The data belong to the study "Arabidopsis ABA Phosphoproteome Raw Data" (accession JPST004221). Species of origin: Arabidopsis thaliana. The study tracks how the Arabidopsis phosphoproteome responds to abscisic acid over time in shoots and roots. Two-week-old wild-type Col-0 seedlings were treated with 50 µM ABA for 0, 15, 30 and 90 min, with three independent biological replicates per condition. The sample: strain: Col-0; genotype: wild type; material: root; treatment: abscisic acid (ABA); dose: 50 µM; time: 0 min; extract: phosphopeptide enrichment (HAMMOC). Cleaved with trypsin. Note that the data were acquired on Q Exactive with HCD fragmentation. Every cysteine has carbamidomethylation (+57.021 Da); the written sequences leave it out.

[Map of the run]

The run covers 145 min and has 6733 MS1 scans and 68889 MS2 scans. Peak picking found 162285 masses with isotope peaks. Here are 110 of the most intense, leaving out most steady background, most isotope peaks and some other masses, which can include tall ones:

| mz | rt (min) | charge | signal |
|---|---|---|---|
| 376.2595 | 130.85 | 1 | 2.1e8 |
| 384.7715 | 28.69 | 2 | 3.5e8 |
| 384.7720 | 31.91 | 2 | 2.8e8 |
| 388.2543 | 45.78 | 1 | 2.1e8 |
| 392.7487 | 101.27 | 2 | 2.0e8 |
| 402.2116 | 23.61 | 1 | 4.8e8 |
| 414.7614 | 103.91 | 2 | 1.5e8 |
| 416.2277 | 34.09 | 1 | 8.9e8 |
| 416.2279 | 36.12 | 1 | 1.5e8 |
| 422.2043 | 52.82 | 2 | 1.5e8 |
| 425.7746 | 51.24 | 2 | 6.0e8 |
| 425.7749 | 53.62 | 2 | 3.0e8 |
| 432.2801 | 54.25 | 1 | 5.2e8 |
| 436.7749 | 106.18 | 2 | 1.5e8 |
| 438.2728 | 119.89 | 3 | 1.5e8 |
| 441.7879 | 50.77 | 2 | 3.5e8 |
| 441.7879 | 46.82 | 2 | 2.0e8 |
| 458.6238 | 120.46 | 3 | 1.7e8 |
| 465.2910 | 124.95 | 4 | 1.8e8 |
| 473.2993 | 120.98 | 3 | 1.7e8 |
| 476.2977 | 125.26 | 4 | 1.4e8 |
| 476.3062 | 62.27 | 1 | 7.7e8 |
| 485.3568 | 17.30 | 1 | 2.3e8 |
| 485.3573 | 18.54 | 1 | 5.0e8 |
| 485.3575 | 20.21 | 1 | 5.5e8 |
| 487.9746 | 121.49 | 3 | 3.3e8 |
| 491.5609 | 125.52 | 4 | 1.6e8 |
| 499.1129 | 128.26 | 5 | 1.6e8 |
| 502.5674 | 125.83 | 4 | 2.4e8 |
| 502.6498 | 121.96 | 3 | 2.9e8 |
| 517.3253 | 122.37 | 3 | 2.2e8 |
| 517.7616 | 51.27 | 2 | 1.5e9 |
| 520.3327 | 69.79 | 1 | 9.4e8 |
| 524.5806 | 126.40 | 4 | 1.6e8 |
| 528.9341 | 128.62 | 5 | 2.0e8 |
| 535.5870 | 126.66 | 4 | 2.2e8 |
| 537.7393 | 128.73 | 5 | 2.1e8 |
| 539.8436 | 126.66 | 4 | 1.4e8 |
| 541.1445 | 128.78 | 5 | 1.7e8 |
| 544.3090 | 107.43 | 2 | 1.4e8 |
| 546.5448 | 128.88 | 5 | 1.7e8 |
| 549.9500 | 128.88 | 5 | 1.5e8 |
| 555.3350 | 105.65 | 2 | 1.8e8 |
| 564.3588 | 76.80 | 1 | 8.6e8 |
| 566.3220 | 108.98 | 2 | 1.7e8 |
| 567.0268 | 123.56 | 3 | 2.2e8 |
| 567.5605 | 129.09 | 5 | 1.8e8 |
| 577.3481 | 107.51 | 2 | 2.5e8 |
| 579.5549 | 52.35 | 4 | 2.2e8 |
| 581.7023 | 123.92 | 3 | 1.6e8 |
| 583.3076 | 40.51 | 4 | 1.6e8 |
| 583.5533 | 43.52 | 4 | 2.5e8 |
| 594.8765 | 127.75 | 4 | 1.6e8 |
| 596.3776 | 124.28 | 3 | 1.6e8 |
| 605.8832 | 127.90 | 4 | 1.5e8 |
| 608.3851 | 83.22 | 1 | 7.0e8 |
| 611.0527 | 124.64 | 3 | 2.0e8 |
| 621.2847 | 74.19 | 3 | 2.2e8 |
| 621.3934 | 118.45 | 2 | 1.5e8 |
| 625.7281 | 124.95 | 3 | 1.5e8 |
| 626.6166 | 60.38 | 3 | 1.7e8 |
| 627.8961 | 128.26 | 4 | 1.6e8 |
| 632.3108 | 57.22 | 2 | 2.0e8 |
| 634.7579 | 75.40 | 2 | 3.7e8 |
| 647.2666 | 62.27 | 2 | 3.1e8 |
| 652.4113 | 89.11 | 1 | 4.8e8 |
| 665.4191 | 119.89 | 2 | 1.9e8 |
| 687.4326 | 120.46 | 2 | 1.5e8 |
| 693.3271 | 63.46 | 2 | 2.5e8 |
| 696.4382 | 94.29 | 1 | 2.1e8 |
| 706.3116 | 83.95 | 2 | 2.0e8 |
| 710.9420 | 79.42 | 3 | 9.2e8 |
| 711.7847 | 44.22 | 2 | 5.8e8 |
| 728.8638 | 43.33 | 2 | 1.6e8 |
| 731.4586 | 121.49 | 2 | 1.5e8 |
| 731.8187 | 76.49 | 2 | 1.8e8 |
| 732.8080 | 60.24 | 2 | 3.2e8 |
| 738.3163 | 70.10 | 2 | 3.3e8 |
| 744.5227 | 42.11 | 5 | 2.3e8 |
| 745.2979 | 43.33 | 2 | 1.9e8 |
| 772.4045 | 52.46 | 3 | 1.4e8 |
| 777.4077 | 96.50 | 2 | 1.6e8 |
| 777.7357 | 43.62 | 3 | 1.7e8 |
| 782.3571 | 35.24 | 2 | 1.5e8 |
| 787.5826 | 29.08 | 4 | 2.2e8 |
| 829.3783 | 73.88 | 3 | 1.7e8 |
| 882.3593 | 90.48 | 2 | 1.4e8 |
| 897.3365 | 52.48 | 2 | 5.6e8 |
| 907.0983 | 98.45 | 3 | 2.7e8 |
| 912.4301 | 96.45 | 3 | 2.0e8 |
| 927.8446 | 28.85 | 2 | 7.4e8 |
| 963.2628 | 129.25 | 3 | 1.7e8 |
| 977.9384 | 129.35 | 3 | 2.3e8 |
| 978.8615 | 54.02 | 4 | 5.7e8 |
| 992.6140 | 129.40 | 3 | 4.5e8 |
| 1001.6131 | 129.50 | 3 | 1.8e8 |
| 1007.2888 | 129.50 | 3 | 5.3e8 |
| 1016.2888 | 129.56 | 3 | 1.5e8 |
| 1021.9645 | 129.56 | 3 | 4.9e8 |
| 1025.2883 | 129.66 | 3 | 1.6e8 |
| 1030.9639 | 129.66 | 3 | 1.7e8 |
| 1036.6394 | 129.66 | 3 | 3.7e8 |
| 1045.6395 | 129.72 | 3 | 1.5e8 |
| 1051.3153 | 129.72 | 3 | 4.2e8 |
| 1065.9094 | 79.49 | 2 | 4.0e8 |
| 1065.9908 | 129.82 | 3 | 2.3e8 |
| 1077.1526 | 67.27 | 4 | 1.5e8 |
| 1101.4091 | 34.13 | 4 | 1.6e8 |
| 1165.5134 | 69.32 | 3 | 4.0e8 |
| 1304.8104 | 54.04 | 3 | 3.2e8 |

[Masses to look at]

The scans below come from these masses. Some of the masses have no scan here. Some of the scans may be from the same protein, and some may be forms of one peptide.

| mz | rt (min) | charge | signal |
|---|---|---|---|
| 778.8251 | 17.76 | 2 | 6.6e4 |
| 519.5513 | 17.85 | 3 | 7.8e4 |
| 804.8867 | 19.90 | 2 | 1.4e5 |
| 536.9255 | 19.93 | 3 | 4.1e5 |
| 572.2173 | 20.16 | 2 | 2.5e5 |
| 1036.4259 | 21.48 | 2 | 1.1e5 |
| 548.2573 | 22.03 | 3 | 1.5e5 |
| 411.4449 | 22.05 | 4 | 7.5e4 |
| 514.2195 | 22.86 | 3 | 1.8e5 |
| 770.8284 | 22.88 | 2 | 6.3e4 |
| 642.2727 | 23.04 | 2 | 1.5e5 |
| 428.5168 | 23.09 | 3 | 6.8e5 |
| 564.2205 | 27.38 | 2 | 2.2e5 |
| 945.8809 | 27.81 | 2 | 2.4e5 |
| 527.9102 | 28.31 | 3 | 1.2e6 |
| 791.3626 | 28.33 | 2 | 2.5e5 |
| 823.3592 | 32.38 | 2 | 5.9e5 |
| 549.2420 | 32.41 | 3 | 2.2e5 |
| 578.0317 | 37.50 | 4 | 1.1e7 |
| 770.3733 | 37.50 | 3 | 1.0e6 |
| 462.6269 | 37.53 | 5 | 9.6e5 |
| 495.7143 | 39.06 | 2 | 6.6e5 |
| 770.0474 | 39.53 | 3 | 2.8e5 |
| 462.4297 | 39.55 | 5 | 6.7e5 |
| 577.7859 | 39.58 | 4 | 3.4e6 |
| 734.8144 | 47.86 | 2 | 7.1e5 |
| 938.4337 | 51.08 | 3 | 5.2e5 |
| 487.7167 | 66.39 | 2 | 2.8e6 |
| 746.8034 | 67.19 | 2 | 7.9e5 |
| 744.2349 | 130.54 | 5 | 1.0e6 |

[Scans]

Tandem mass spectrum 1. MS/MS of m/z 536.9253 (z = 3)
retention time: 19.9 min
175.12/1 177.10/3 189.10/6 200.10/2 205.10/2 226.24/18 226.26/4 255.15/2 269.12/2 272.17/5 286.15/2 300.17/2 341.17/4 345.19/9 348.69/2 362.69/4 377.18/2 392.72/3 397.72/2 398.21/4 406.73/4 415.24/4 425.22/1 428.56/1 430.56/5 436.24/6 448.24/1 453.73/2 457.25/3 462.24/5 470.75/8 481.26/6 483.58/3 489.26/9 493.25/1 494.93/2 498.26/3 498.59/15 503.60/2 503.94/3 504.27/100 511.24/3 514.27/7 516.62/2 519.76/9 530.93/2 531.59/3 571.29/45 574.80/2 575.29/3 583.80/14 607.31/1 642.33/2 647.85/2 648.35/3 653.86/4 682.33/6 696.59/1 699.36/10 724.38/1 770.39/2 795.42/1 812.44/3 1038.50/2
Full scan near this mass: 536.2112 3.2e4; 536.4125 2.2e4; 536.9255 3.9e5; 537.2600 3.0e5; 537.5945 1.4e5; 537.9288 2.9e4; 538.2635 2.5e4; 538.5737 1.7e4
What each peak is:
* 504.27 = precursor-H3PO4^3
* 571.29 = y6
* 583.80 = y12^2
* 699.36 = y7
* 345.19 = b3-H3PO4
* 519.76 = y11^2
* 470.75 = b9-H3PO4^2
* 514.27 = y5
* 682.33 = y7-NH3
* 481.26 = y14^3
* 272.17 = y2
* 406.73 = b8-H3PO4^2
* 511.24 = y11-NH3^2
* 575.29 = y12-NH3^2
* 457.25 = y4
* 648.35 = y13^2+i
* 812.44 = b8-H3PO4
* 1038.50 = y11
* 647.85 = y13^2
* 377.18 = y8-NH3^2
* 255.15 = y2-NH3
* 770.39 = y8
* 200.10 = int(AQ)
* 530.93 = precursor-H2O^3
* 269.12 = int(PGN)
* 286.15 = y6^2
* 175.12 = y1
Candidate sequences: {"S[Phospho]FKKPGNAQGGGQPR": "very strong"}
Source protein: Eukaryotic translation initiation factor 4G (EIF4G, Q76E23)

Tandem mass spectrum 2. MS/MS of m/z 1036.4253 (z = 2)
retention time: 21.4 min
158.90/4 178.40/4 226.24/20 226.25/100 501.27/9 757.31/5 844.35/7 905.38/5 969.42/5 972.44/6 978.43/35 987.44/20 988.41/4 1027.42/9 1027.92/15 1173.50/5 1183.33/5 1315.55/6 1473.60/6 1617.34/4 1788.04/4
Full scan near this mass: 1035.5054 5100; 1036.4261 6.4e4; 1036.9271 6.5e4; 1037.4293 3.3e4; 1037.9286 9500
What each peak is:
* 987.44 = precursor-H3PO4^2
* 1027.92 = precursor-NH3^2
* 1027.42 = precursor-H2O^2
* 501.27 = y4
* 844.35 = b9
* 1473.60 = b16-H3PO4
* 1315.55 = y12
* 1173.50 = b12
* 757.31 = b8
Candidate sequences: {"STEGSSHASSEISGSS[Phospho]PQEK": "weak", "STEGSSHASSEISGS[Phospho]SPQEK": "very weak", "STEGSSHASSEIS[Phospho]GSSPQEK": "very weak"}
Source protein: Eukaryotic translation initiation factor 4G (EIF4G, Q76E23), if the peptide is right

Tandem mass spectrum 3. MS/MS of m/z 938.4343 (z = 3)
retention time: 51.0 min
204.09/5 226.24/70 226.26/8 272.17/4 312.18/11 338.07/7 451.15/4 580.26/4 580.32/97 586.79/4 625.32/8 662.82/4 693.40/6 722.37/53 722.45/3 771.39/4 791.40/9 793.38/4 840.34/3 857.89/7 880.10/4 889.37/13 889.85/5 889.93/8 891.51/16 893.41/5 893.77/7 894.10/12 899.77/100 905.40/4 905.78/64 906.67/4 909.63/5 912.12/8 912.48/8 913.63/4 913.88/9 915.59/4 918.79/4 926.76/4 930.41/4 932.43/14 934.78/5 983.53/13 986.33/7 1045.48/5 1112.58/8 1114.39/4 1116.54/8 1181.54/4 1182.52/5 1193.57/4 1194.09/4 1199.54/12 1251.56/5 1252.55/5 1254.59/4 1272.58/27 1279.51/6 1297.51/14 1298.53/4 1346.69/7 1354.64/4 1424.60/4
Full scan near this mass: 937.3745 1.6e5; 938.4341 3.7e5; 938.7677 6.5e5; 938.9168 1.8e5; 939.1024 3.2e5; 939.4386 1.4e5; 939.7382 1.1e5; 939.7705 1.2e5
What each peak is:
* 905.78 = precursor-H3PO4^3
* 722.37 = y13^2
* 1272.58 = y23^2
* 932.43 = precursor-H2O^3
* 983.53 = y9
* 312.18 = y2
* 1112.58 = y10
* 912.48 = y8
* 1116.54 = b10
* 625.32 = y11^2
* 1346.69 = y12
* 1251.56 = b23^2
Candidate sequences: {"IRDQQEATSSSS[Phospho]PPHEASSLLAEHR": "moderate", "IRDQQEATSSS[Phospho]SPPHEASSLLAEHR": "very weak"}
Source protein: AP-3 complex subunit delta (DELTA-ADR, Q9C744)

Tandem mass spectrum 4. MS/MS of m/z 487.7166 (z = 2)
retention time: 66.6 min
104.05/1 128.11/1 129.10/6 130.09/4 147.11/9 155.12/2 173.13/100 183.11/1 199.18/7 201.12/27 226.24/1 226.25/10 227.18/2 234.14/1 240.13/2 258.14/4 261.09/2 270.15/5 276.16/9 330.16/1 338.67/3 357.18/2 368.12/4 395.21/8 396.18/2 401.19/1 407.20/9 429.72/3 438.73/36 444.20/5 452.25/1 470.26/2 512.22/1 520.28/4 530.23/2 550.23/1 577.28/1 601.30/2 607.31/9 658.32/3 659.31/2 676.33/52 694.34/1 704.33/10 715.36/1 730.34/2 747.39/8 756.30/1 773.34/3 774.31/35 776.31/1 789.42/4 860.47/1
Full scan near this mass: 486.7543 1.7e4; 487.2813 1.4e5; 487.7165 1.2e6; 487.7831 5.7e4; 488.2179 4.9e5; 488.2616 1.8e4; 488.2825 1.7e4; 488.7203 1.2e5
What each peak is:
* 173.13 = a2
* 676.33 = y6-H3PO4
* 438.73 = precursor-H3PO4^2
* 774.31 = y6
* 201.12 = b2
* 407.20 = y3
* 147.11 = y1
* 607.31 = y5
* 276.16 = y2
* 395.21 = y7-H3PO4^2
* 129.10 = y1-H2O
* 270.15 = b3-H3PO4
* 444.20 = y7^2
* 789.42 = y7-H3PO4
* 520.28 = y4
* 130.09 = y1-NH3
* 258.14 = y2-H2O
* 368.12 = b3
* 338.67 = y6-H3PO4^2
* 357.18 = b4-H3PO4
* 470.26 = b5-H3PO4
* 601.30 = b6-H3PO4
* 261.09 = int(ME)
* 730.34 = b7-H3PO4
* 104.05 = immonium M
* 550.23 = b5-H2O
* 183.11 = b2-H2O
* 756.30 = y6-H2O
Candidate sequences: {"SLS[Phospho]SLMEK": "very strong"}
Source protein: hypothetical protein (AT9943_LOCUS10918, A0A7G2ENR2)

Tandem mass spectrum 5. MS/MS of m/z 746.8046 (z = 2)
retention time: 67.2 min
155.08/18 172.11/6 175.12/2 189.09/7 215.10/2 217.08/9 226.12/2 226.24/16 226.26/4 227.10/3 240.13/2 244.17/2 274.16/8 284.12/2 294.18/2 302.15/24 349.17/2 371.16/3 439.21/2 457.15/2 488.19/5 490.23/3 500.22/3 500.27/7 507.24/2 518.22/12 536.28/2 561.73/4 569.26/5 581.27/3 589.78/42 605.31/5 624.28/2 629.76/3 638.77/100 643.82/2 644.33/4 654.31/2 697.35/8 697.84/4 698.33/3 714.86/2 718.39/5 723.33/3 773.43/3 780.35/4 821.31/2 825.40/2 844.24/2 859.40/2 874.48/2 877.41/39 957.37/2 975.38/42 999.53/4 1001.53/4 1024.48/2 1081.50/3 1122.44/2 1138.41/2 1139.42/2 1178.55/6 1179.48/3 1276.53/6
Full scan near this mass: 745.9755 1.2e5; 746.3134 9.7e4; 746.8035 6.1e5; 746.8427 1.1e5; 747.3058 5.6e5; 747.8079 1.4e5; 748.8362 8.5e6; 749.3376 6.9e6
What each peak is:
* 638.77 = y12^2
* 975.38 = y9
* 589.78 = y12-H3PO4^2
* 877.41 = y9-H3PO4
* 302.15 = int(PGF)
* 155.08 = int(PG)
* 518.22 = b5
* 217.08 = b2
* 189.09 = a2
* 1178.55 = y12-H3PO4
* 1276.53 = y12
* 488.19 = y9^2
* 561.73 = y10^2
* 780.35 = y8-H3PO4
* 500.22 = b5-H2O
* 723.33 = y7-H3PO4
* 227.10 = int(EP)
* 1081.50 = y11-H3PO4
* 1179.48 = y11
* 490.23 = a5
* 629.76 = y12-H2O^2
* 371.16 = b4
* 439.21 = y9-H3PO4^2
* 1024.48 = y10-H3PO4
* 654.31 = y6
* 821.31 = y7
* 957.37 = y9-H2O
* 284.12 = int(EPG)
* 349.17 = y3
* 1122.44 = y10
* 507.24 = y5
Candidate sequences: {"SEPGFPGS[Phospho]FSASDK": "very strong"}
Source protein: hypothetical protein (At4g37300, A0A7G2F438)

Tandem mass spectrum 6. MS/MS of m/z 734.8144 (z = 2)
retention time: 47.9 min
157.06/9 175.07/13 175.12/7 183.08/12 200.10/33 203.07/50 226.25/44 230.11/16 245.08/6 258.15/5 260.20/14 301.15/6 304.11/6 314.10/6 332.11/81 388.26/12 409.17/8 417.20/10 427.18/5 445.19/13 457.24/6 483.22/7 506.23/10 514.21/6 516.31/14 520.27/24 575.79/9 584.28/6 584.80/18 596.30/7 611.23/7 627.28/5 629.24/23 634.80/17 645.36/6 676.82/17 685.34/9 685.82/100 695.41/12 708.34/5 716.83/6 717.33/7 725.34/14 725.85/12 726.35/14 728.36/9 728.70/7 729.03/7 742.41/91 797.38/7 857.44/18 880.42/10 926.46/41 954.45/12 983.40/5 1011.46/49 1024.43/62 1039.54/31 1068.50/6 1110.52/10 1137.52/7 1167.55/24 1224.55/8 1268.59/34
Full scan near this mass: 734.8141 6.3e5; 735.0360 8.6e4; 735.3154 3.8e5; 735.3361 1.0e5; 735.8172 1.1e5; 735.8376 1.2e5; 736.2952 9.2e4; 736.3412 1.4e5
What each peak is:
* 685.82 = precursor-H3PO4^2
* 742.41 = y6
* 332.11 = b3
* 1024.43 = y8
* 203.07 = b2
* 926.46 = y8-H3PO4
* 1039.54 = y9-H3PO4
* 520.27 = y9-H3PO4^2
* 629.24 = b6-H3PO4
* 857.44 = y7
* 584.80 = y10-H3PO4^2
* 516.31 = y4
* 260.20 = y2
* 175.07 = a2
* 445.19 = b4
* 388.26 = y3
* 417.20 = a4
* 1224.55 = b11-H3PO4
* 1137.52 = y9
* 483.22 = int(PEQQ)
* 596.30 = int(PEQQI)
* 245.08 = int(DE)
* 645.36 = y5
* 314.10 = b3-H2O
* 514.21 = b5-H3PO4
* 304.11 = a3
* 983.40 = b9-H3PO4
* 427.18 = b4-H2O
Candidate sequences: {"SDEIS[Phospho]DPEQQIK": "very strong"}
Source protein: hypothetical protein (At4g37300, A0A7G2F438)

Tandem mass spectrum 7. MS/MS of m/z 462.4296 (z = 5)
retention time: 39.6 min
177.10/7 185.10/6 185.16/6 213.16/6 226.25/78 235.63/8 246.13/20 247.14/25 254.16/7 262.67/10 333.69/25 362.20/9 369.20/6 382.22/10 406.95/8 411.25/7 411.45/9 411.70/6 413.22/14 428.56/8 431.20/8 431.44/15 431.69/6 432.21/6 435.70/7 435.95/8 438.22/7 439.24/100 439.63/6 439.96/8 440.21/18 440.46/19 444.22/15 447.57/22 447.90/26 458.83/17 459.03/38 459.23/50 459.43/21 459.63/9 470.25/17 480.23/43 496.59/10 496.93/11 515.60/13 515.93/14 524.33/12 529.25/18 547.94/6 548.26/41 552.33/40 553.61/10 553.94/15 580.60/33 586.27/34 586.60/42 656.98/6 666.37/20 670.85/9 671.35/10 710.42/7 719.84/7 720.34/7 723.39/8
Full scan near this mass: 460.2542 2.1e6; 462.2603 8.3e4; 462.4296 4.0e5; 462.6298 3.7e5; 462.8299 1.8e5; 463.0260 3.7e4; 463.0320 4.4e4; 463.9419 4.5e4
What each peak is:
* 439.24 = b5
* 459.23 = precursor-NH3^5+i
* 480.23 = y13^3
* 586.60 = y16^3+i
* 548.26 = b16^3
* 552.33 = b6
* 459.03 = precursor-NH3^5
* 586.27 = y16^3
* 333.69 = b7^2
* 459.43 = precursor-NH3^5+2i
* 666.37 = b7
* 529.25 = y14^3
* 470.25 = y4
* 458.83 = precursor-H2O^5
* 524.33 = a6
* 382.22 = b4
* 671.35 = y13-H3PO4^2+i
* 362.20 = b8^2
* 459.63 = precursor-NH3^5+3i
* 670.85 = y13-H3PO4^2
* 723.39 = b8
* 235.63 = y4^2
* 720.34 = y13^2+i
* 411.25 = a5
* 719.84 = y13^2
* 254.16 = b2
* 438.22 = int(GSHR)
* 432.21 = y11^3
* 185.10 = y3^2
* 369.20 = y3
Candidate sequences: {"RPAGGLNGFGSHRPAS[Phospho]PVTHGR": "strong", "RPAGGLNGFGS[Phospho]HRPASPVTHGR": "very weak"}
Source protein: Eukaryotic translation initiation factor 4G (EIF4G, Q76E23)

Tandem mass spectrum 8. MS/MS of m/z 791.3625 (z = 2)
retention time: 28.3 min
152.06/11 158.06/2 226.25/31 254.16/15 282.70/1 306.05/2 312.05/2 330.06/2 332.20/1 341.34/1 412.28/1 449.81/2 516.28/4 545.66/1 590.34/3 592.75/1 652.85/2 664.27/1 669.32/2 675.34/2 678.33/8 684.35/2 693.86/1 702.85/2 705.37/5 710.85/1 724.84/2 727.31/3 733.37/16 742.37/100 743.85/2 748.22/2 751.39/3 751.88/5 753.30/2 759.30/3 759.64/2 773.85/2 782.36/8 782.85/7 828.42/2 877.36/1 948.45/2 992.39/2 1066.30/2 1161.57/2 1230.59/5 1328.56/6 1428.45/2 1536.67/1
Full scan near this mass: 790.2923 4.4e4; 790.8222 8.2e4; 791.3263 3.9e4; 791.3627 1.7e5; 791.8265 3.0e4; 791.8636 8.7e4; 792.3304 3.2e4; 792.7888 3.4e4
What each peak is:
* 742.37 = precursor-H3PO4^2
* 254.16 = b2
* 782.36 = precursor-H2O^2
* 782.85 = precursor-NH3^2
* 1328.56 = y11
* 705.37 = y5
* 1230.59 = y11-H3PO4
* 590.34 = y4
* 992.39 = b9
* 1161.57 = y10
* 948.45 = y8
* 669.32 = b12-H3PO4^2
* 877.36 = b8
Candidate sequences: {"RPS[Phospho]NVAGDDRWTK": "strong"}
Source protein: Eukaryotic translation initiation factor 4G (EIF4G, Q76E23)

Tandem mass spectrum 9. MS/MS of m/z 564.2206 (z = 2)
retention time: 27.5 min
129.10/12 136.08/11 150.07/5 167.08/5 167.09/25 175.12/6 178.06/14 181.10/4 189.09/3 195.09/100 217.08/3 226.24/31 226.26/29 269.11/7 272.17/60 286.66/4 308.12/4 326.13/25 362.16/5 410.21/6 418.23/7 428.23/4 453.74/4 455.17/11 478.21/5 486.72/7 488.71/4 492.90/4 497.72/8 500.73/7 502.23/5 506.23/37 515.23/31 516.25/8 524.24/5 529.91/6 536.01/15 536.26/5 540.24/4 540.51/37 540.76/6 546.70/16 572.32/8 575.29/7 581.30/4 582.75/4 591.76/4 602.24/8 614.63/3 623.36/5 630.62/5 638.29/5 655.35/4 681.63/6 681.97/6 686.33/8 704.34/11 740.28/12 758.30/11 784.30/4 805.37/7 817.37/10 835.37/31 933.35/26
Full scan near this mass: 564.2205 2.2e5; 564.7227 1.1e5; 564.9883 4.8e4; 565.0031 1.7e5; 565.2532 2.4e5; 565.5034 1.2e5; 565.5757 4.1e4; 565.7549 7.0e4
What each peak is:
* 195.09 = b2
* 272.17 = y2
* 515.23 = precursor-H3PO4^2
* 835.37 = y7-H3PO4
* 933.35 = y7
* 326.13 = b3
* 167.09 = a2
* 455.17 = b4
* 704.34 = y6-H3PO4
* 758.30 = b7-H3PO4
* 602.24 = b5
* 575.29 = y5-H3PO4
* 269.11 = int(HM)
* 486.72 = y8-H3PO4^2
* 175.12 = y1
* 308.12 = b3-H2O
* 784.30 = y6-H2O
* 428.23 = y4-H3PO4
Candidate sequences: {"GHMEFSS[Phospho]PR": "strong", "GHMEFS[Phospho]SPR": "very weak"}
Source protein: Eukaryotic translation initiation factor 4G (EIF4G, Q76E23)

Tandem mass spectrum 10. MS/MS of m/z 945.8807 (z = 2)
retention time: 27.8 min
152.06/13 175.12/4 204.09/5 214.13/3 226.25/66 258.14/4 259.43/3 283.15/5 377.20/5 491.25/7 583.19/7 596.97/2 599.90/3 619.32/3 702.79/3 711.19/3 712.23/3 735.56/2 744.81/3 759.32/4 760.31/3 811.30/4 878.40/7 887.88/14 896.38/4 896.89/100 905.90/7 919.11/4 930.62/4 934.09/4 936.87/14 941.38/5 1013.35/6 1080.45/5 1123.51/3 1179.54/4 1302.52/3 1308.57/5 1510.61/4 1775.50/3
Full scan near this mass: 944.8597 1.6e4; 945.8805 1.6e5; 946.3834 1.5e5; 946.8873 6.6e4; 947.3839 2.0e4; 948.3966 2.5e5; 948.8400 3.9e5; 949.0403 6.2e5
What each peak is:
* 896.89 = precursor-H3PO4^2
* 936.87 = precursor-H2O^2
* 878.40 = y7
* 583.19 = b5
* 491.25 = y4
* 1013.35 = b9
* 1080.45 = y9
* 1308.57 = y11
* 377.20 = y3
* 283.15 = b3-H3PO4
* 811.30 = b7
* 258.14 = y2-H2O
* 1179.54 = y10
* 759.32 = b14-H3PO4^2
* 1302.52 = b12-H3PO4
* 214.13 = b2
* 712.23 = b6
Candidate sequences: {"RGS[Phospho]SDEVSDNCINTEK": "strong", "RGSS[Phospho]DEVSDNCINTEK": "very weak"}
Source protein: Eukaryotic translation initiation factor 4G (EIF4G, Q76E23)

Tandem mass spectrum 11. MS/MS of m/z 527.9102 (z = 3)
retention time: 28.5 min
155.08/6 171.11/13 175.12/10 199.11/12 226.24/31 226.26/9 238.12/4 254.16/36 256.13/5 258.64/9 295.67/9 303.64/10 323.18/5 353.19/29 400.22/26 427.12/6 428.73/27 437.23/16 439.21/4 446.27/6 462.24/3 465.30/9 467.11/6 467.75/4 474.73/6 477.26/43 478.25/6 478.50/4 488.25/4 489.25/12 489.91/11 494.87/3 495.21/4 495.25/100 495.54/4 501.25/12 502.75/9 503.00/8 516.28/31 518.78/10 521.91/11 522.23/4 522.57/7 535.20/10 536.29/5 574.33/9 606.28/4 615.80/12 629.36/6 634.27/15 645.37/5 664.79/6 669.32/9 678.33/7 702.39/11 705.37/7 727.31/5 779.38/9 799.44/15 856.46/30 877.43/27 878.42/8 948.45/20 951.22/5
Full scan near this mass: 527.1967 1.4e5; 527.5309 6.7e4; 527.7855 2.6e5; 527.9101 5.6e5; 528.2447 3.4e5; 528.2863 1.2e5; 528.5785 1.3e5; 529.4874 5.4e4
Same neutral mass as scan 8, in a different charge state and at about the same time. Shared peaks include that scan's b2, y5 and y8.
What each peak is:
* 495.25 = precursor-H3PO4^3
* 254.16 = b2
* 353.19 = y5^2
* 877.43 = y7
* 948.45 = y8
* 437.23 = b4-H3PO4
* 634.27 = b5
* 171.11 = int(VA)
* 615.80 = y11-H3PO4^2
* 521.91 = precursor-H2O^3
* 535.20 = b4
* 779.38 = b8-H3PO4
* 295.67 = y4^2
* 669.32 = b12-H3PO4^2
* 705.37 = y5
* 522.57 = precursor-NH3^3+i
* 664.79 = y11^2
* 474.73 = y8^2
* 536.29 = b5-H3PO4
* 323.18 = b3-H3PO4
* 439.21 = y7^2
* 606.28 = a5
* 522.23 = precursor-NH3^3
Candidate sequences: {"RPS[Phospho]NVAGDDRWTK": "very strong"}
Source protein: Eukaryotic translation initiation factor 4G (EIF4G, Q76E23)
Probable co-eluting peptide: TPGPGAQSALR [z=2] - y1 175.12, b2 199.11, b3 256.13, y4 446.27, y5 574.33, y6 645.37, y7 702.39, y8 799.44, y9 856.46

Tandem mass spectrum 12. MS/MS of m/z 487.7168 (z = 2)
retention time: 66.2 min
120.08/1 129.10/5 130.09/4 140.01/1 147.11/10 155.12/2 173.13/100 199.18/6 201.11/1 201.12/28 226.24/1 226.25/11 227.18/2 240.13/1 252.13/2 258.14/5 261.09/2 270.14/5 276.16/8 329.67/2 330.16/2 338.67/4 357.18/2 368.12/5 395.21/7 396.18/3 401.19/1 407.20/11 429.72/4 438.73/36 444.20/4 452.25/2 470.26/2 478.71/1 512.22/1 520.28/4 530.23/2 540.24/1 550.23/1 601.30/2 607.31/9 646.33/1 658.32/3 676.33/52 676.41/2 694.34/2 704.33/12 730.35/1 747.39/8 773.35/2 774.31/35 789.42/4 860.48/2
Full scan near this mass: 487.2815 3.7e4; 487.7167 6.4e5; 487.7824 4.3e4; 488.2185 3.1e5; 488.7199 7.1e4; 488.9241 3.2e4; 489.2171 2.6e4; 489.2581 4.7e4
Same precursor as scan 4 and at about the same time. The peaks in common include scan 4's b3, y1, y2, y3, y4, y5, y6 and y7^2.
What each peak is:
* 173.13 = a2
* 676.33 = y6-H3PO4
* 438.73 = precursor-H3PO4^2
* 774.31 = y6
* 201.12 = b2
* 407.20 = y3
* 147.11 = y1
* 607.31 = y5
* 276.16 = y2
* 395.21 = y7-H3PO4^2
* 270.14 = b3-H3PO4
* 258.14 = y2-H2O
* 129.10 = y1-H2O
* 368.12 = b3
* 520.28 = y4
* 789.42 = y7-H3PO4
* 338.67 = y6-H3PO4^2
* 444.20 = y7^2
* 130.09 = y1-NH3
* 357.18 = b4-H3PO4
* 470.26 = b5-H3PO4
* 252.13 = y4-NH3^2
* 601.30 = b6-H3PO4
* 261.09 = int(ME)
* 478.71 = precursor-H2O^2
* 550.23 = b5-H2O
* 730.35 = b7-H3PO4
Candidate sequences: {"SLS[Phospho]SLMEK": "very strong"}
Source protein: hypothetical protein (AT9943_LOCUS10918, A0A7G2ENR2)

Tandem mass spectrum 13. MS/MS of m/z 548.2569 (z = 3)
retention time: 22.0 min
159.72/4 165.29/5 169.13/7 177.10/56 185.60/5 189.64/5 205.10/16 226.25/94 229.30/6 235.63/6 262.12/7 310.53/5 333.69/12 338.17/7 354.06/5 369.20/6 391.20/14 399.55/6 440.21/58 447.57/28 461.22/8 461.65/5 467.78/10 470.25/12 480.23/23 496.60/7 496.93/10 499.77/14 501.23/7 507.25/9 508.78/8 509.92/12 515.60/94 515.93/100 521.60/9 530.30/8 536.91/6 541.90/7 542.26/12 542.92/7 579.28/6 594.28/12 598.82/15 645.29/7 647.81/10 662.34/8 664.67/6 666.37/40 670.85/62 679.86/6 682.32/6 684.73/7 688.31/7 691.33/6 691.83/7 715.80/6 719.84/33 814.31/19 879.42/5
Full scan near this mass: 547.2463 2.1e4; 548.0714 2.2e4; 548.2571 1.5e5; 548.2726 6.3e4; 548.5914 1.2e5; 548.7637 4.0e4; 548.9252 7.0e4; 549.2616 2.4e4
Compared with scan 7, this peptide measures about 665.36 Da lighter. Recurring here: scan 7's y3, y4, y4^2, y13^2 and y13^3.
What each peak is:
* 515.93 = precursor-H3PO4^3+i
* 515.60 = precursor-H3PO4^3
* 670.85 = y13-H3PO4^2
* 440.21 = b9-H3PO4^2
* 177.10 = a2
* 666.37 = y6
* 719.84 = y13^2
* 480.23 = y13^3
* 205.10 = b2
* 598.82 = y11-H3PO4^2
* 333.69 = y6^2
* 470.25 = y4
* 542.26 = precursor-H2O^3
* 647.81 = y11^2
* 530.30 = y10-H3PO4^2
* 461.22 = y12^3
* 691.83 = y12^2+i
* 262.12 = b3
* 501.23 = y9^2
* 691.33 = y12^2
* 579.28 = y10^2
* 369.20 = y3
* 682.32 = y12-H2O^2
* 235.63 = y4^2
* 879.42 = b9-H3PO4
Candidate sequences: {"GFGSHRPAS[Phospho]PVTHGR": "very strong"}
Source protein: Eukaryotic translation initiation factor 4G (EIF4G, Q76E23)

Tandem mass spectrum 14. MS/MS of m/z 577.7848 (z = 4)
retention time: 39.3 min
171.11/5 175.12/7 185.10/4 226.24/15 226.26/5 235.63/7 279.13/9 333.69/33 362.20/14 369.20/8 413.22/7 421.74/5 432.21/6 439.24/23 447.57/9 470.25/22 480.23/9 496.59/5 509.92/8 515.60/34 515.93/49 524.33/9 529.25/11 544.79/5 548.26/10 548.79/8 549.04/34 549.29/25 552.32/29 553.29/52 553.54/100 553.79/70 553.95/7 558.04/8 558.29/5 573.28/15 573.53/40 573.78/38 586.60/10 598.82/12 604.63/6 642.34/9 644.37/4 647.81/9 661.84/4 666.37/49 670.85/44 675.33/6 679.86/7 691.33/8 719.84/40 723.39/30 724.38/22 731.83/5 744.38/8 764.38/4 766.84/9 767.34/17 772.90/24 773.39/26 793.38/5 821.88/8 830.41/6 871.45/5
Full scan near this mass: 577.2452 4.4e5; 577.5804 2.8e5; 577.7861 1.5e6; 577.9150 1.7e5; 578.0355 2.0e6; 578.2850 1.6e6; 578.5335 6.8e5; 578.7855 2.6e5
Same neutral mass as scan 7, at another charge and at about the same time. Shared peaks include that scan's y3, y3^2, y4, y4^2, y11^3, y13^2, y13^3 and y14^3.
What each peak is:
* 553.54 = precursor-H3PO4^4+i
* 553.79 = precursor-H3PO4^4+2i
* 553.29 = precursor-H3PO4^4
* 666.37 = b7
* 670.85 = y13-H3PO4^2
* 719.84 = y13^2
* 573.53 = precursor-NH3^4
* 573.78 = precursor-NH3^4+i
* 333.69 = b7^2
* 723.39 = b8
* 552.32 = b6
* 773.39 = b16-H3PO4^2+i
* 772.90 = b16-H3PO4^2
* 439.24 = b5
* 470.25 = y4
* 573.28 = precursor-H2O^4
* 362.20 = b8^2
* 598.82 = y11-H3PO4^2
* 529.25 = y14^3
* 548.26 = b16^3
* 647.81 = y11^2
* 524.33 = a6
* 642.34 = y12-H3PO4^2
* 480.23 = y13^3
* 744.38 = y14-H3PO4^2
* 821.88 = b16^2
* 691.33 = y12^2
* 369.20 = y3
* 175.12 = y1
* 235.63 = y4^2
* 432.21 = y11^3
* 793.38 = y14^2
* 171.11 = int(GL)
* 185.10 = y3^2
Candidate sequences: {"RPAGGLNGFGSHRPAS[Phospho]PVTHGR": "very strong"}
Source protein: Eukaryotic translation initiation factor 4G (EIF4G, Q76E23)

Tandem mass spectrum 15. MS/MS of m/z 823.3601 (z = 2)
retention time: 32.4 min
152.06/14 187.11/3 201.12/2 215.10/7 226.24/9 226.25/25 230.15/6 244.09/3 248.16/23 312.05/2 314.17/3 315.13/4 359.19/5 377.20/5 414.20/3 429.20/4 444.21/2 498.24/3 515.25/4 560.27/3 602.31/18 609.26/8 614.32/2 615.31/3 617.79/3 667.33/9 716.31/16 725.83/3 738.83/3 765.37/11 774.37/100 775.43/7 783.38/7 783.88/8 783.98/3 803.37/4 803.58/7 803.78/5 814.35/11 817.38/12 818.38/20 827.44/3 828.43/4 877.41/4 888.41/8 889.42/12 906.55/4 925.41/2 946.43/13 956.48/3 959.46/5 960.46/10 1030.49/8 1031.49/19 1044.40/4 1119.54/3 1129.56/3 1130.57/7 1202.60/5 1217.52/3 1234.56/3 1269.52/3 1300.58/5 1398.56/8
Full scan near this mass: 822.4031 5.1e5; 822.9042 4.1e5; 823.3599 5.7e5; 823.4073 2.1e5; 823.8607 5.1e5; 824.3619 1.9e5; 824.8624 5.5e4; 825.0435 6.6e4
What each peak is:
* 774.37 = precursor-H3PO4^2
* 248.16 = y2
* 602.31 = y5
* 716.31 = y11^2
* 946.43 = b8-H3PO4
* 814.35 = precursor-H2O^2
* 667.33 = y11-H3PO4^2
* 1398.56 = b11
* 609.26 = y9^2
* 215.10 = b2
* 230.15 = y2-H2O
* 377.20 = y3
* 1300.58 = b11-H3PO4
* 359.19 = y3-H2O
* 1044.40 = b8
* 429.20 = b4
* 877.41 = b7
* 1234.56 = y10-H3PO4
* 1217.52 = y9
* 1269.52 = b10
* 560.27 = y9-H3PO4^2
* 187.11 = a2
* 1119.54 = y9-H3PO4
* 617.79 = y10-H3PO4^2
* 956.48 = y8-H3PO4
* 827.44 = y7-H3PO4
* 314.17 = b3
* 925.41 = y7
Candidate sequences: {"VDVDYERS[Phospho]PQETK": "very strong"}
Source protein: DUF21 domain-containing protein At2g14520 (CBSDUF3, Q9ZQR4)
Probable co-eluting peptide: TVNEAVAAAPENSNTR [z=2] - b2 201.12, b4 444.21, b5 515.25, b6 614.32, y7 817.38, y8 888.41, y10 1030.49, y11 1129.56

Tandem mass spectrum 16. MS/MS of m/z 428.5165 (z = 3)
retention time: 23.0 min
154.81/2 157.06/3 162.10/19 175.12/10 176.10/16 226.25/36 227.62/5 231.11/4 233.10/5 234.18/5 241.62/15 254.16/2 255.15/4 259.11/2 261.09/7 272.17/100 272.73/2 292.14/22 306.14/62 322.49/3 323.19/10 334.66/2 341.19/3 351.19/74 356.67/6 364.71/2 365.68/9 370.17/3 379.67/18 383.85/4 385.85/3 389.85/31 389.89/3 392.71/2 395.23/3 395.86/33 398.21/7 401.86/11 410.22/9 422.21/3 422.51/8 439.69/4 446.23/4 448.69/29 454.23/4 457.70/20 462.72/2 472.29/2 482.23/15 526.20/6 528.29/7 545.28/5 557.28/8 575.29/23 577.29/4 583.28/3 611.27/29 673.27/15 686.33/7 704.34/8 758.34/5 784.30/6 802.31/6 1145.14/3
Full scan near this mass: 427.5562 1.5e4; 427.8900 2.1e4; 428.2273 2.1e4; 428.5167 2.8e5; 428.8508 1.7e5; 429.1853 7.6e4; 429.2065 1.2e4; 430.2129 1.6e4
Against scan 9, the neutral mass is about 156.10 Da heavier. The peaks in common include scan 9's y1 and y2. Moved by the same mass: scan 9's b2 to 351.19 (b3 here), b3 to 482.23 (b4 here), b4 to 611.27 (b5 here), b5 to 758.34 (b6 here).
What each peak is:
* 272.17 = y2
* 351.19 = b3
* 306.14 = b5^2
* 395.86 = precursor-H3PO4^3
* 611.27 = b5
* 575.29 = y5-H3PO4
* 457.70 = b8-H3PO4^2
* 379.67 = b6^2
* 176.10 = b3^2
* 241.62 = b4^2
* 673.27 = y5
* 482.23 = b4
* 323.19 = a3
* 175.12 = y1
* 422.51 = precursor-H2O^3
* 704.34 = y6-H3PO4
* 261.09 = int(ME)
* 526.20 = y4
* 802.31 = y6
* 784.30 = y6-H2O
* 233.10 = int(ME-CO)
* 758.34 = b6
* 454.23 = a4
* 255.15 = y2-NH3
* 341.19 = y3-H3PO4
* 583.28 = a5
* 254.16 = y2-H2O
Candidate sequences: {"RGHMEFSS[Phospho]PR": "very strong"}
Source protein: Eukaryotic translation initiation factor 4G (EIF4G, Q76E23)

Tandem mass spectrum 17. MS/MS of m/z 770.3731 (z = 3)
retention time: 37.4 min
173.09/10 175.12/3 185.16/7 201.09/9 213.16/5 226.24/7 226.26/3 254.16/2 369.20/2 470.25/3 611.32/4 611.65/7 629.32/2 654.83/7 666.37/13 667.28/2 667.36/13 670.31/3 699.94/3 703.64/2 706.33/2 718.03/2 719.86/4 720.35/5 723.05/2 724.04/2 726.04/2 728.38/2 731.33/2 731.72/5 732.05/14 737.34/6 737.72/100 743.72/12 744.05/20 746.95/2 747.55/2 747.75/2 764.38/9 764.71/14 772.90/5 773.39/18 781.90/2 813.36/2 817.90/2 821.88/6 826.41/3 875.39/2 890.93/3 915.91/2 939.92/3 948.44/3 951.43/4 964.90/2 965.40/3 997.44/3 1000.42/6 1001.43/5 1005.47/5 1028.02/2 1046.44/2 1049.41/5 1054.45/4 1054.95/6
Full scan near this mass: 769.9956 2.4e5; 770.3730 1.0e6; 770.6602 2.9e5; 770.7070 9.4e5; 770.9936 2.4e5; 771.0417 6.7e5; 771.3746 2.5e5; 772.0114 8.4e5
Against scan 7, this peptide measures about 0.99 Da heavier. The peaks in common include scan 7's b2, y3 and y4. Moved by the same mass: scan 7's b7 to 667.36.
What each peak is:
* 737.72 = precursor-H3PO4^3
* 773.39 = b16-H3PO4^2
* 666.37 = y6
* 667.36 = b7
* 821.88 = y15^2
* 772.90 = y15-H3PO4^2
* 175.12 = y1
* 470.25 = y4
* 1028.02 = y21-H3PO4^2
* 254.16 = b2
* 369.20 = y3
Candidate sequences: {"RPAGGLN[Deamidated]GFGS[Phospho]HRPASPVTHGR": "moderate"}
Source protein: Eukaryotic translation initiation factor 4G (EIF4G, Q76E23), if the peptide is right

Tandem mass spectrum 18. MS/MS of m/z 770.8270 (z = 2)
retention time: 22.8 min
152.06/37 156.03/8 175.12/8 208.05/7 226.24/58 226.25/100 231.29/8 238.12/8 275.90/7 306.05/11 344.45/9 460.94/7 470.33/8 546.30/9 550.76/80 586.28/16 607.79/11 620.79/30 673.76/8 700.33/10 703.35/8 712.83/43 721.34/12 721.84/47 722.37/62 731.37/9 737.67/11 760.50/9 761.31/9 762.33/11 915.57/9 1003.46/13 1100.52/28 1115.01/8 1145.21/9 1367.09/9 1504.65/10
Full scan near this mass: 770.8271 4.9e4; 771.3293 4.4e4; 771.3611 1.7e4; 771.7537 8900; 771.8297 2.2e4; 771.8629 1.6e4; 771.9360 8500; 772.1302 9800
What each peak is:
* 550.76 = y9^2
* 721.84 = precursor-H3PO4^2
* 620.79 = y11-H3PO4^2
* 1100.52 = y9
* 586.28 = y10^2
* 1003.46 = y8
* 546.30 = y4
* 175.12 = y1
Candidate sequences: {"TTS[Phospho]APPNMDDQKR": "strong"}
Source protein: Eukaryotic translation initiation factor 4G (EIF4G, Q76E23)

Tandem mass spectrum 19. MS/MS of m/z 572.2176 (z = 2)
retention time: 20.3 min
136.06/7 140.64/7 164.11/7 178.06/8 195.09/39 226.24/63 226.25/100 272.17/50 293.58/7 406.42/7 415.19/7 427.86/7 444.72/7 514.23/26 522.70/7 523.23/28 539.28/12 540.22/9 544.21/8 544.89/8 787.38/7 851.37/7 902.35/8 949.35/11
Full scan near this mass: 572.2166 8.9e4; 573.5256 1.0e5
Relative to scan 9, the neutral mass is about 15.99 Da heavier. Recurring here: scan 9's b2 and y2. Shifted by that mass: that scan's y7 to 949.35.
What each peak is:
* 272.17 = y2
* 195.09 = b2
* 523.23 = precursor-H3PO4^2
* 949.35 = y7
* 540.22 = precursor-CH4SO^2
* 851.37 = y7-H3PO4
Candidate sequences: {"GHM[Oxidation]EFSS[Phospho]PR": "strong"}
Source protein: Eukaryotic translation initiation factor 4G (EIF4G, Q76E23)

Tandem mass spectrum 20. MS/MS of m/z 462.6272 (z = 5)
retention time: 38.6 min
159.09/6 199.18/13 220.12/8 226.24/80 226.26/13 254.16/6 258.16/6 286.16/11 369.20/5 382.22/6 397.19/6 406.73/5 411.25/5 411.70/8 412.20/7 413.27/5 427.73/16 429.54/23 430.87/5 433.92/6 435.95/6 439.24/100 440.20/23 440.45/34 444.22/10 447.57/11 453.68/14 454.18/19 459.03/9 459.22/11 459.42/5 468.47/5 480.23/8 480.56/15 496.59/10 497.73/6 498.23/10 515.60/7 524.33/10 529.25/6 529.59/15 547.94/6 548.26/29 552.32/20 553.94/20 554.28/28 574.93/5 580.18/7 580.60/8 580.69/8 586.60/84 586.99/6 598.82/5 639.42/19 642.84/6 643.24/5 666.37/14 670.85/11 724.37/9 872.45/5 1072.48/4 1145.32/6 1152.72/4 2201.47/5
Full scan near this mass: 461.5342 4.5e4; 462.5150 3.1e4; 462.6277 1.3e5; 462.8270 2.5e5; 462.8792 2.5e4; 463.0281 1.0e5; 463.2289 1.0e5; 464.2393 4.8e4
Compared with scan 7, the neutral mass is about 0.99 Da heavier. Shared peaks include scan 7's b2, b4, b5, b6, y3, y13^3 and y14^3. Shifted by that mass, divided by the ion's charge: that scan's b8 to 724.37, y16^3 to 586.60.
What each peak is:
* 439.24 = b5
* 586.60 = y16^3
* 548.26 = y15^3
* 552.32 = b6
* 666.37 = y6
* 459.22 = precursor-NH3^5
* 670.85 = y13-H3PO4^2
* 524.33 = a6
* 459.03 = precursor-H2O^5
* 724.37 = b8
* 480.23 = y13^3
* 220.12 = b5^2
* 382.22 = b4
* 254.16 = b2
* 529.25 = y14^3
* 459.42 = precursor-NH3^5+i
* 598.82 = y11-H2O^2
* 411.25 = a5
* 369.20 = y3
Candidate sequences: {"RPAGGLN[Deamidated]GFGS[Phospho]HRPASPVTHGR": "strong"}
Source protein: Eukaryotic translation initiation factor 4G (EIF4G, Q76E23)

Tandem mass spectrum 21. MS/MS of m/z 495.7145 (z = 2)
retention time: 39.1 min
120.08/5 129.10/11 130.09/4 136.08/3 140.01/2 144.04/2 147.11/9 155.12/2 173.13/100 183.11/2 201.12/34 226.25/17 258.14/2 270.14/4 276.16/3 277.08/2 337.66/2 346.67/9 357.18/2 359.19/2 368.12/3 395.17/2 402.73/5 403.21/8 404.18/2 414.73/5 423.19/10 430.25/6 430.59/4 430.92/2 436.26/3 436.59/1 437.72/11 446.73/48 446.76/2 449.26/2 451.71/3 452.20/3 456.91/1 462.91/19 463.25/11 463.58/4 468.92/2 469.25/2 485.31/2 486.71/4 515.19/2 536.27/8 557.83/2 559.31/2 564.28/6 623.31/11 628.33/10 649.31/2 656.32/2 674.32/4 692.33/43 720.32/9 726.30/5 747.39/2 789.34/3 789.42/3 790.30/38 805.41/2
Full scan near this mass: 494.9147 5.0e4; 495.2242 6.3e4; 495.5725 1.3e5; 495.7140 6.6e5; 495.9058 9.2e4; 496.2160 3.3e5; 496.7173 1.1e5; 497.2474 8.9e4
Against scan 12, the neutral mass is about 16.00 Da heavier. The peaks in common include that scan's b2, b3, y1 and y2. Moved by the same mass, divided by the ion's charge: scan 12's y3 to 423.19, y4 to 536.27, y5 to 623.31, y6 to 790.30, y7^2 to 452.20.
What each peak is:
* 173.13 = a2
* 446.73 = precursor-H3PO4^2
* 692.33 = y6-H3PO4
* 790.30 = y6
* 201.12 = b2
* 623.31 = y5
* 129.10 = y1-H2O
* 423.19 = y3
* 147.11 = y1
* 346.67 = y6-H3PO4^2
* 536.27 = y4
* 403.21 = y7-H3PO4^2
* 726.30 = y6-CH4SO
* 130.09 = y1-NH3
* 270.14 = b3-H3PO4
* 486.71 = precursor-H2O^2
* 276.16 = y2
* 452.20 = y7^2
* 368.12 = b3
* 359.19 = y3-CH4SO
* 357.18 = b4-H3PO4
* 258.14 = y2-H2O
* 559.31 = y5-CH4SO
* 183.11 = b2-H2O
* 277.08 = int(M[Oxidation]E)
* 805.41 = y7-H3PO4
Candidate sequences: {"SLS[Phospho]SLM[Oxidation]EK": "very strong"}
Source protein: hypothetical protein (AT9943_LOCUS10918, A0A7G2ENR2)

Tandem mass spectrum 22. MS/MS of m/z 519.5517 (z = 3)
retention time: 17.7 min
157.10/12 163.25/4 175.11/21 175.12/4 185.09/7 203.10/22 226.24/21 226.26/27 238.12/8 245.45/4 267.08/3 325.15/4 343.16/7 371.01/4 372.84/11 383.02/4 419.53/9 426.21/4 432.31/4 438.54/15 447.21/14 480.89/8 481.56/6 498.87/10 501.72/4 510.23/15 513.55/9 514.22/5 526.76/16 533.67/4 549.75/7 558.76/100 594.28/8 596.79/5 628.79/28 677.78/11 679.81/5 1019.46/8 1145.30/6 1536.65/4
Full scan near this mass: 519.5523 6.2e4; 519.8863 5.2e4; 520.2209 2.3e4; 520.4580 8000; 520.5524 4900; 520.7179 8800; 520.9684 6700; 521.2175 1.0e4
Compared with scan 18, the neutral mass is about 15.99 Da heavier. Recurring here: that scan's y1. Shifted by that mass, divided by the ion's charge: that scan's y8 to 1019.46, y9^2 to 558.76, y10^2 to 594.28.
What each peak is:
* 558.76 = y9^2
* 628.79 = y11-H3PO4^2
* 203.10 = b2
* 175.11 = a2
* 526.76 = y9-CH4SO^2
* 510.23 = y8^2
* 677.78 = y11^2
* 513.55 = precursor-H2O^3
* 1019.46 = y8
* 594.28 = y10^2
* 185.09 = b2-H2O
* 343.16 = b4-H3PO4
* 549.75 = y9-H2O^2
* 175.12 = y1
* 501.72 = y8-NH3^2
Candidate sequences: {"TTS[Phospho]APPNM[Oxidation]DDQKR": "strong"}
Source protein: Eukaryotic translation initiation factor 4G (EIF4G, Q76E23)

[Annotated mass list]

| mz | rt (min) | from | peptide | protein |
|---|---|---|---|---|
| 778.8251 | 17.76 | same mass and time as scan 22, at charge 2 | TTS[Phospho]APPNM[Oxidation]DDQKR | EIF4G |
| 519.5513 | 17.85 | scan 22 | TTS[Phospho]APPNM[Oxidation]DDQKR | EIF4G |
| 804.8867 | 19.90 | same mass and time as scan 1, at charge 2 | S[Phospho]FKKPGNAQGGGQPR | EIF4G |
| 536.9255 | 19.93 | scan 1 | S[Phospho]FKKPGNAQGGGQPR | EIF4G |
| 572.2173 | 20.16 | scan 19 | GHM[Oxidation]EFSS[Phospho]PR | EIF4G |
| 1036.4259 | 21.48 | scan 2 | STEGSSHASSEISGSS[Phospho]PQEK (only a guess) | EIF4G, if the peptide is right |
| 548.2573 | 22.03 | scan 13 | GFGSHRPAS[Phospho]PVTHGR | EIF4G |
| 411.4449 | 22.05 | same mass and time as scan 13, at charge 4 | GFGSHRPAS[Phospho]PVTHGR | EIF4G |
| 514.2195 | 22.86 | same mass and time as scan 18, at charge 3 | TTS[Phospho]APPNMDDQKR | EIF4G |
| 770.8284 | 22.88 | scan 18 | TTS[Phospho]APPNMDDQKR | EIF4G |
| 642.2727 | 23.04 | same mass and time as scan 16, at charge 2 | RGHMEFSS[Phospho]PR | EIF4G |
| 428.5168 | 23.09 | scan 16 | RGHMEFSS[Phospho]PR | EIF4G |
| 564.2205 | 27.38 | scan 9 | GHMEFSS[Phospho]PR (site uncertain) | EIF4G |
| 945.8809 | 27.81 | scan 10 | RGS[Phospho]SDEVSDNCINTEK (site uncertain) | EIF4G |
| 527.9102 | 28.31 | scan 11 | RPS[Phospho]NVAGDDRWTK | EIF4G |
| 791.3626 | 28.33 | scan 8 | RPS[Phospho]NVAGDDRWTK | EIF4G |
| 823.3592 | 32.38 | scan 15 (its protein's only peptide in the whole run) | VDVDYERS[Phospho]PQETK | CBSDUF3 (rests on one peptide) |
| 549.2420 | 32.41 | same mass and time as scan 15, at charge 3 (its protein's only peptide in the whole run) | VDVDYERS[Phospho]PQETK | CBSDUF3 (rests on one peptide) |
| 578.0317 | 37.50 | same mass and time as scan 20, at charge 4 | RPAGGLN[Deamidated]GFGS[Phospho]HRPASPVTHGR | EIF4G |
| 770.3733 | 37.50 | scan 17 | RPAGGLN[Deamidated]GFGS[Phospho]HRPASPVTHGR (uncertain) | EIF4G, if the peptide is right |
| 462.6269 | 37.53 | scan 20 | RPAGGLN[Deamidated]GFGS[Phospho]HRPASPVTHGR | EIF4G |
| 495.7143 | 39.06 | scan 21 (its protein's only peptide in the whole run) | SLS[Phospho]SLM[Oxidation]EK | hypothetical protein (A0A7G2ENR2) (rests on one peptide) |
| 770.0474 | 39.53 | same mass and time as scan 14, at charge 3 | RPAGGLNGFGSHRPAS[Phospho]PVTHGR | EIF4G |
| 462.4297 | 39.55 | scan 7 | RPAGGLNGFGSHRPAS[Phospho]PVTHGR (site uncertain) | EIF4G |
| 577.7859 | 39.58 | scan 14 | RPAGGLNGFGSHRPAS[Phospho]PVTHGR | EIF4G |
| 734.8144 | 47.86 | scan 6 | SDEIS[Phospho]DPEQQIK | hypothetical protein (A0A7G2F438) |
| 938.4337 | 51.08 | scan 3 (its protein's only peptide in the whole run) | IRDQQEATSSSS[Phospho]PPHEASSLLAEHR (site uncertain) | DELTA-ADR (rests on one peptide) |
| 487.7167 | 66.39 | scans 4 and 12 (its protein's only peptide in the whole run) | SLS[Phospho]SLMEK | hypothetical protein (A0A7G2ENR2) (rests on one peptide) |
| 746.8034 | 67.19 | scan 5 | SEPGFPGS[Phospho]FSASDK | hypothetical protein (A0A7G2F438) |
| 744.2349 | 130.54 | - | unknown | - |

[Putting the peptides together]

- Scans 1, 7, 8, 9, 10, 11, 13, 14, 16, 18, 19, 20 and 22: 8 peptides of Eukaryotic translation initiation factor 4G (EIF4G, Q76E23). These scans cover residues 66-80, 178-190, 903-918, 983-995, 1362-1371 and 1464-1485 of its 1727 residues. Scans 2 and 17 may belong here too.
- Scans 5 and 6: 2 peptides of hypothetical protein (At4g37300, A0A7G2F438). These scans cover residues 9-20 and 43-56 of its 173 residues.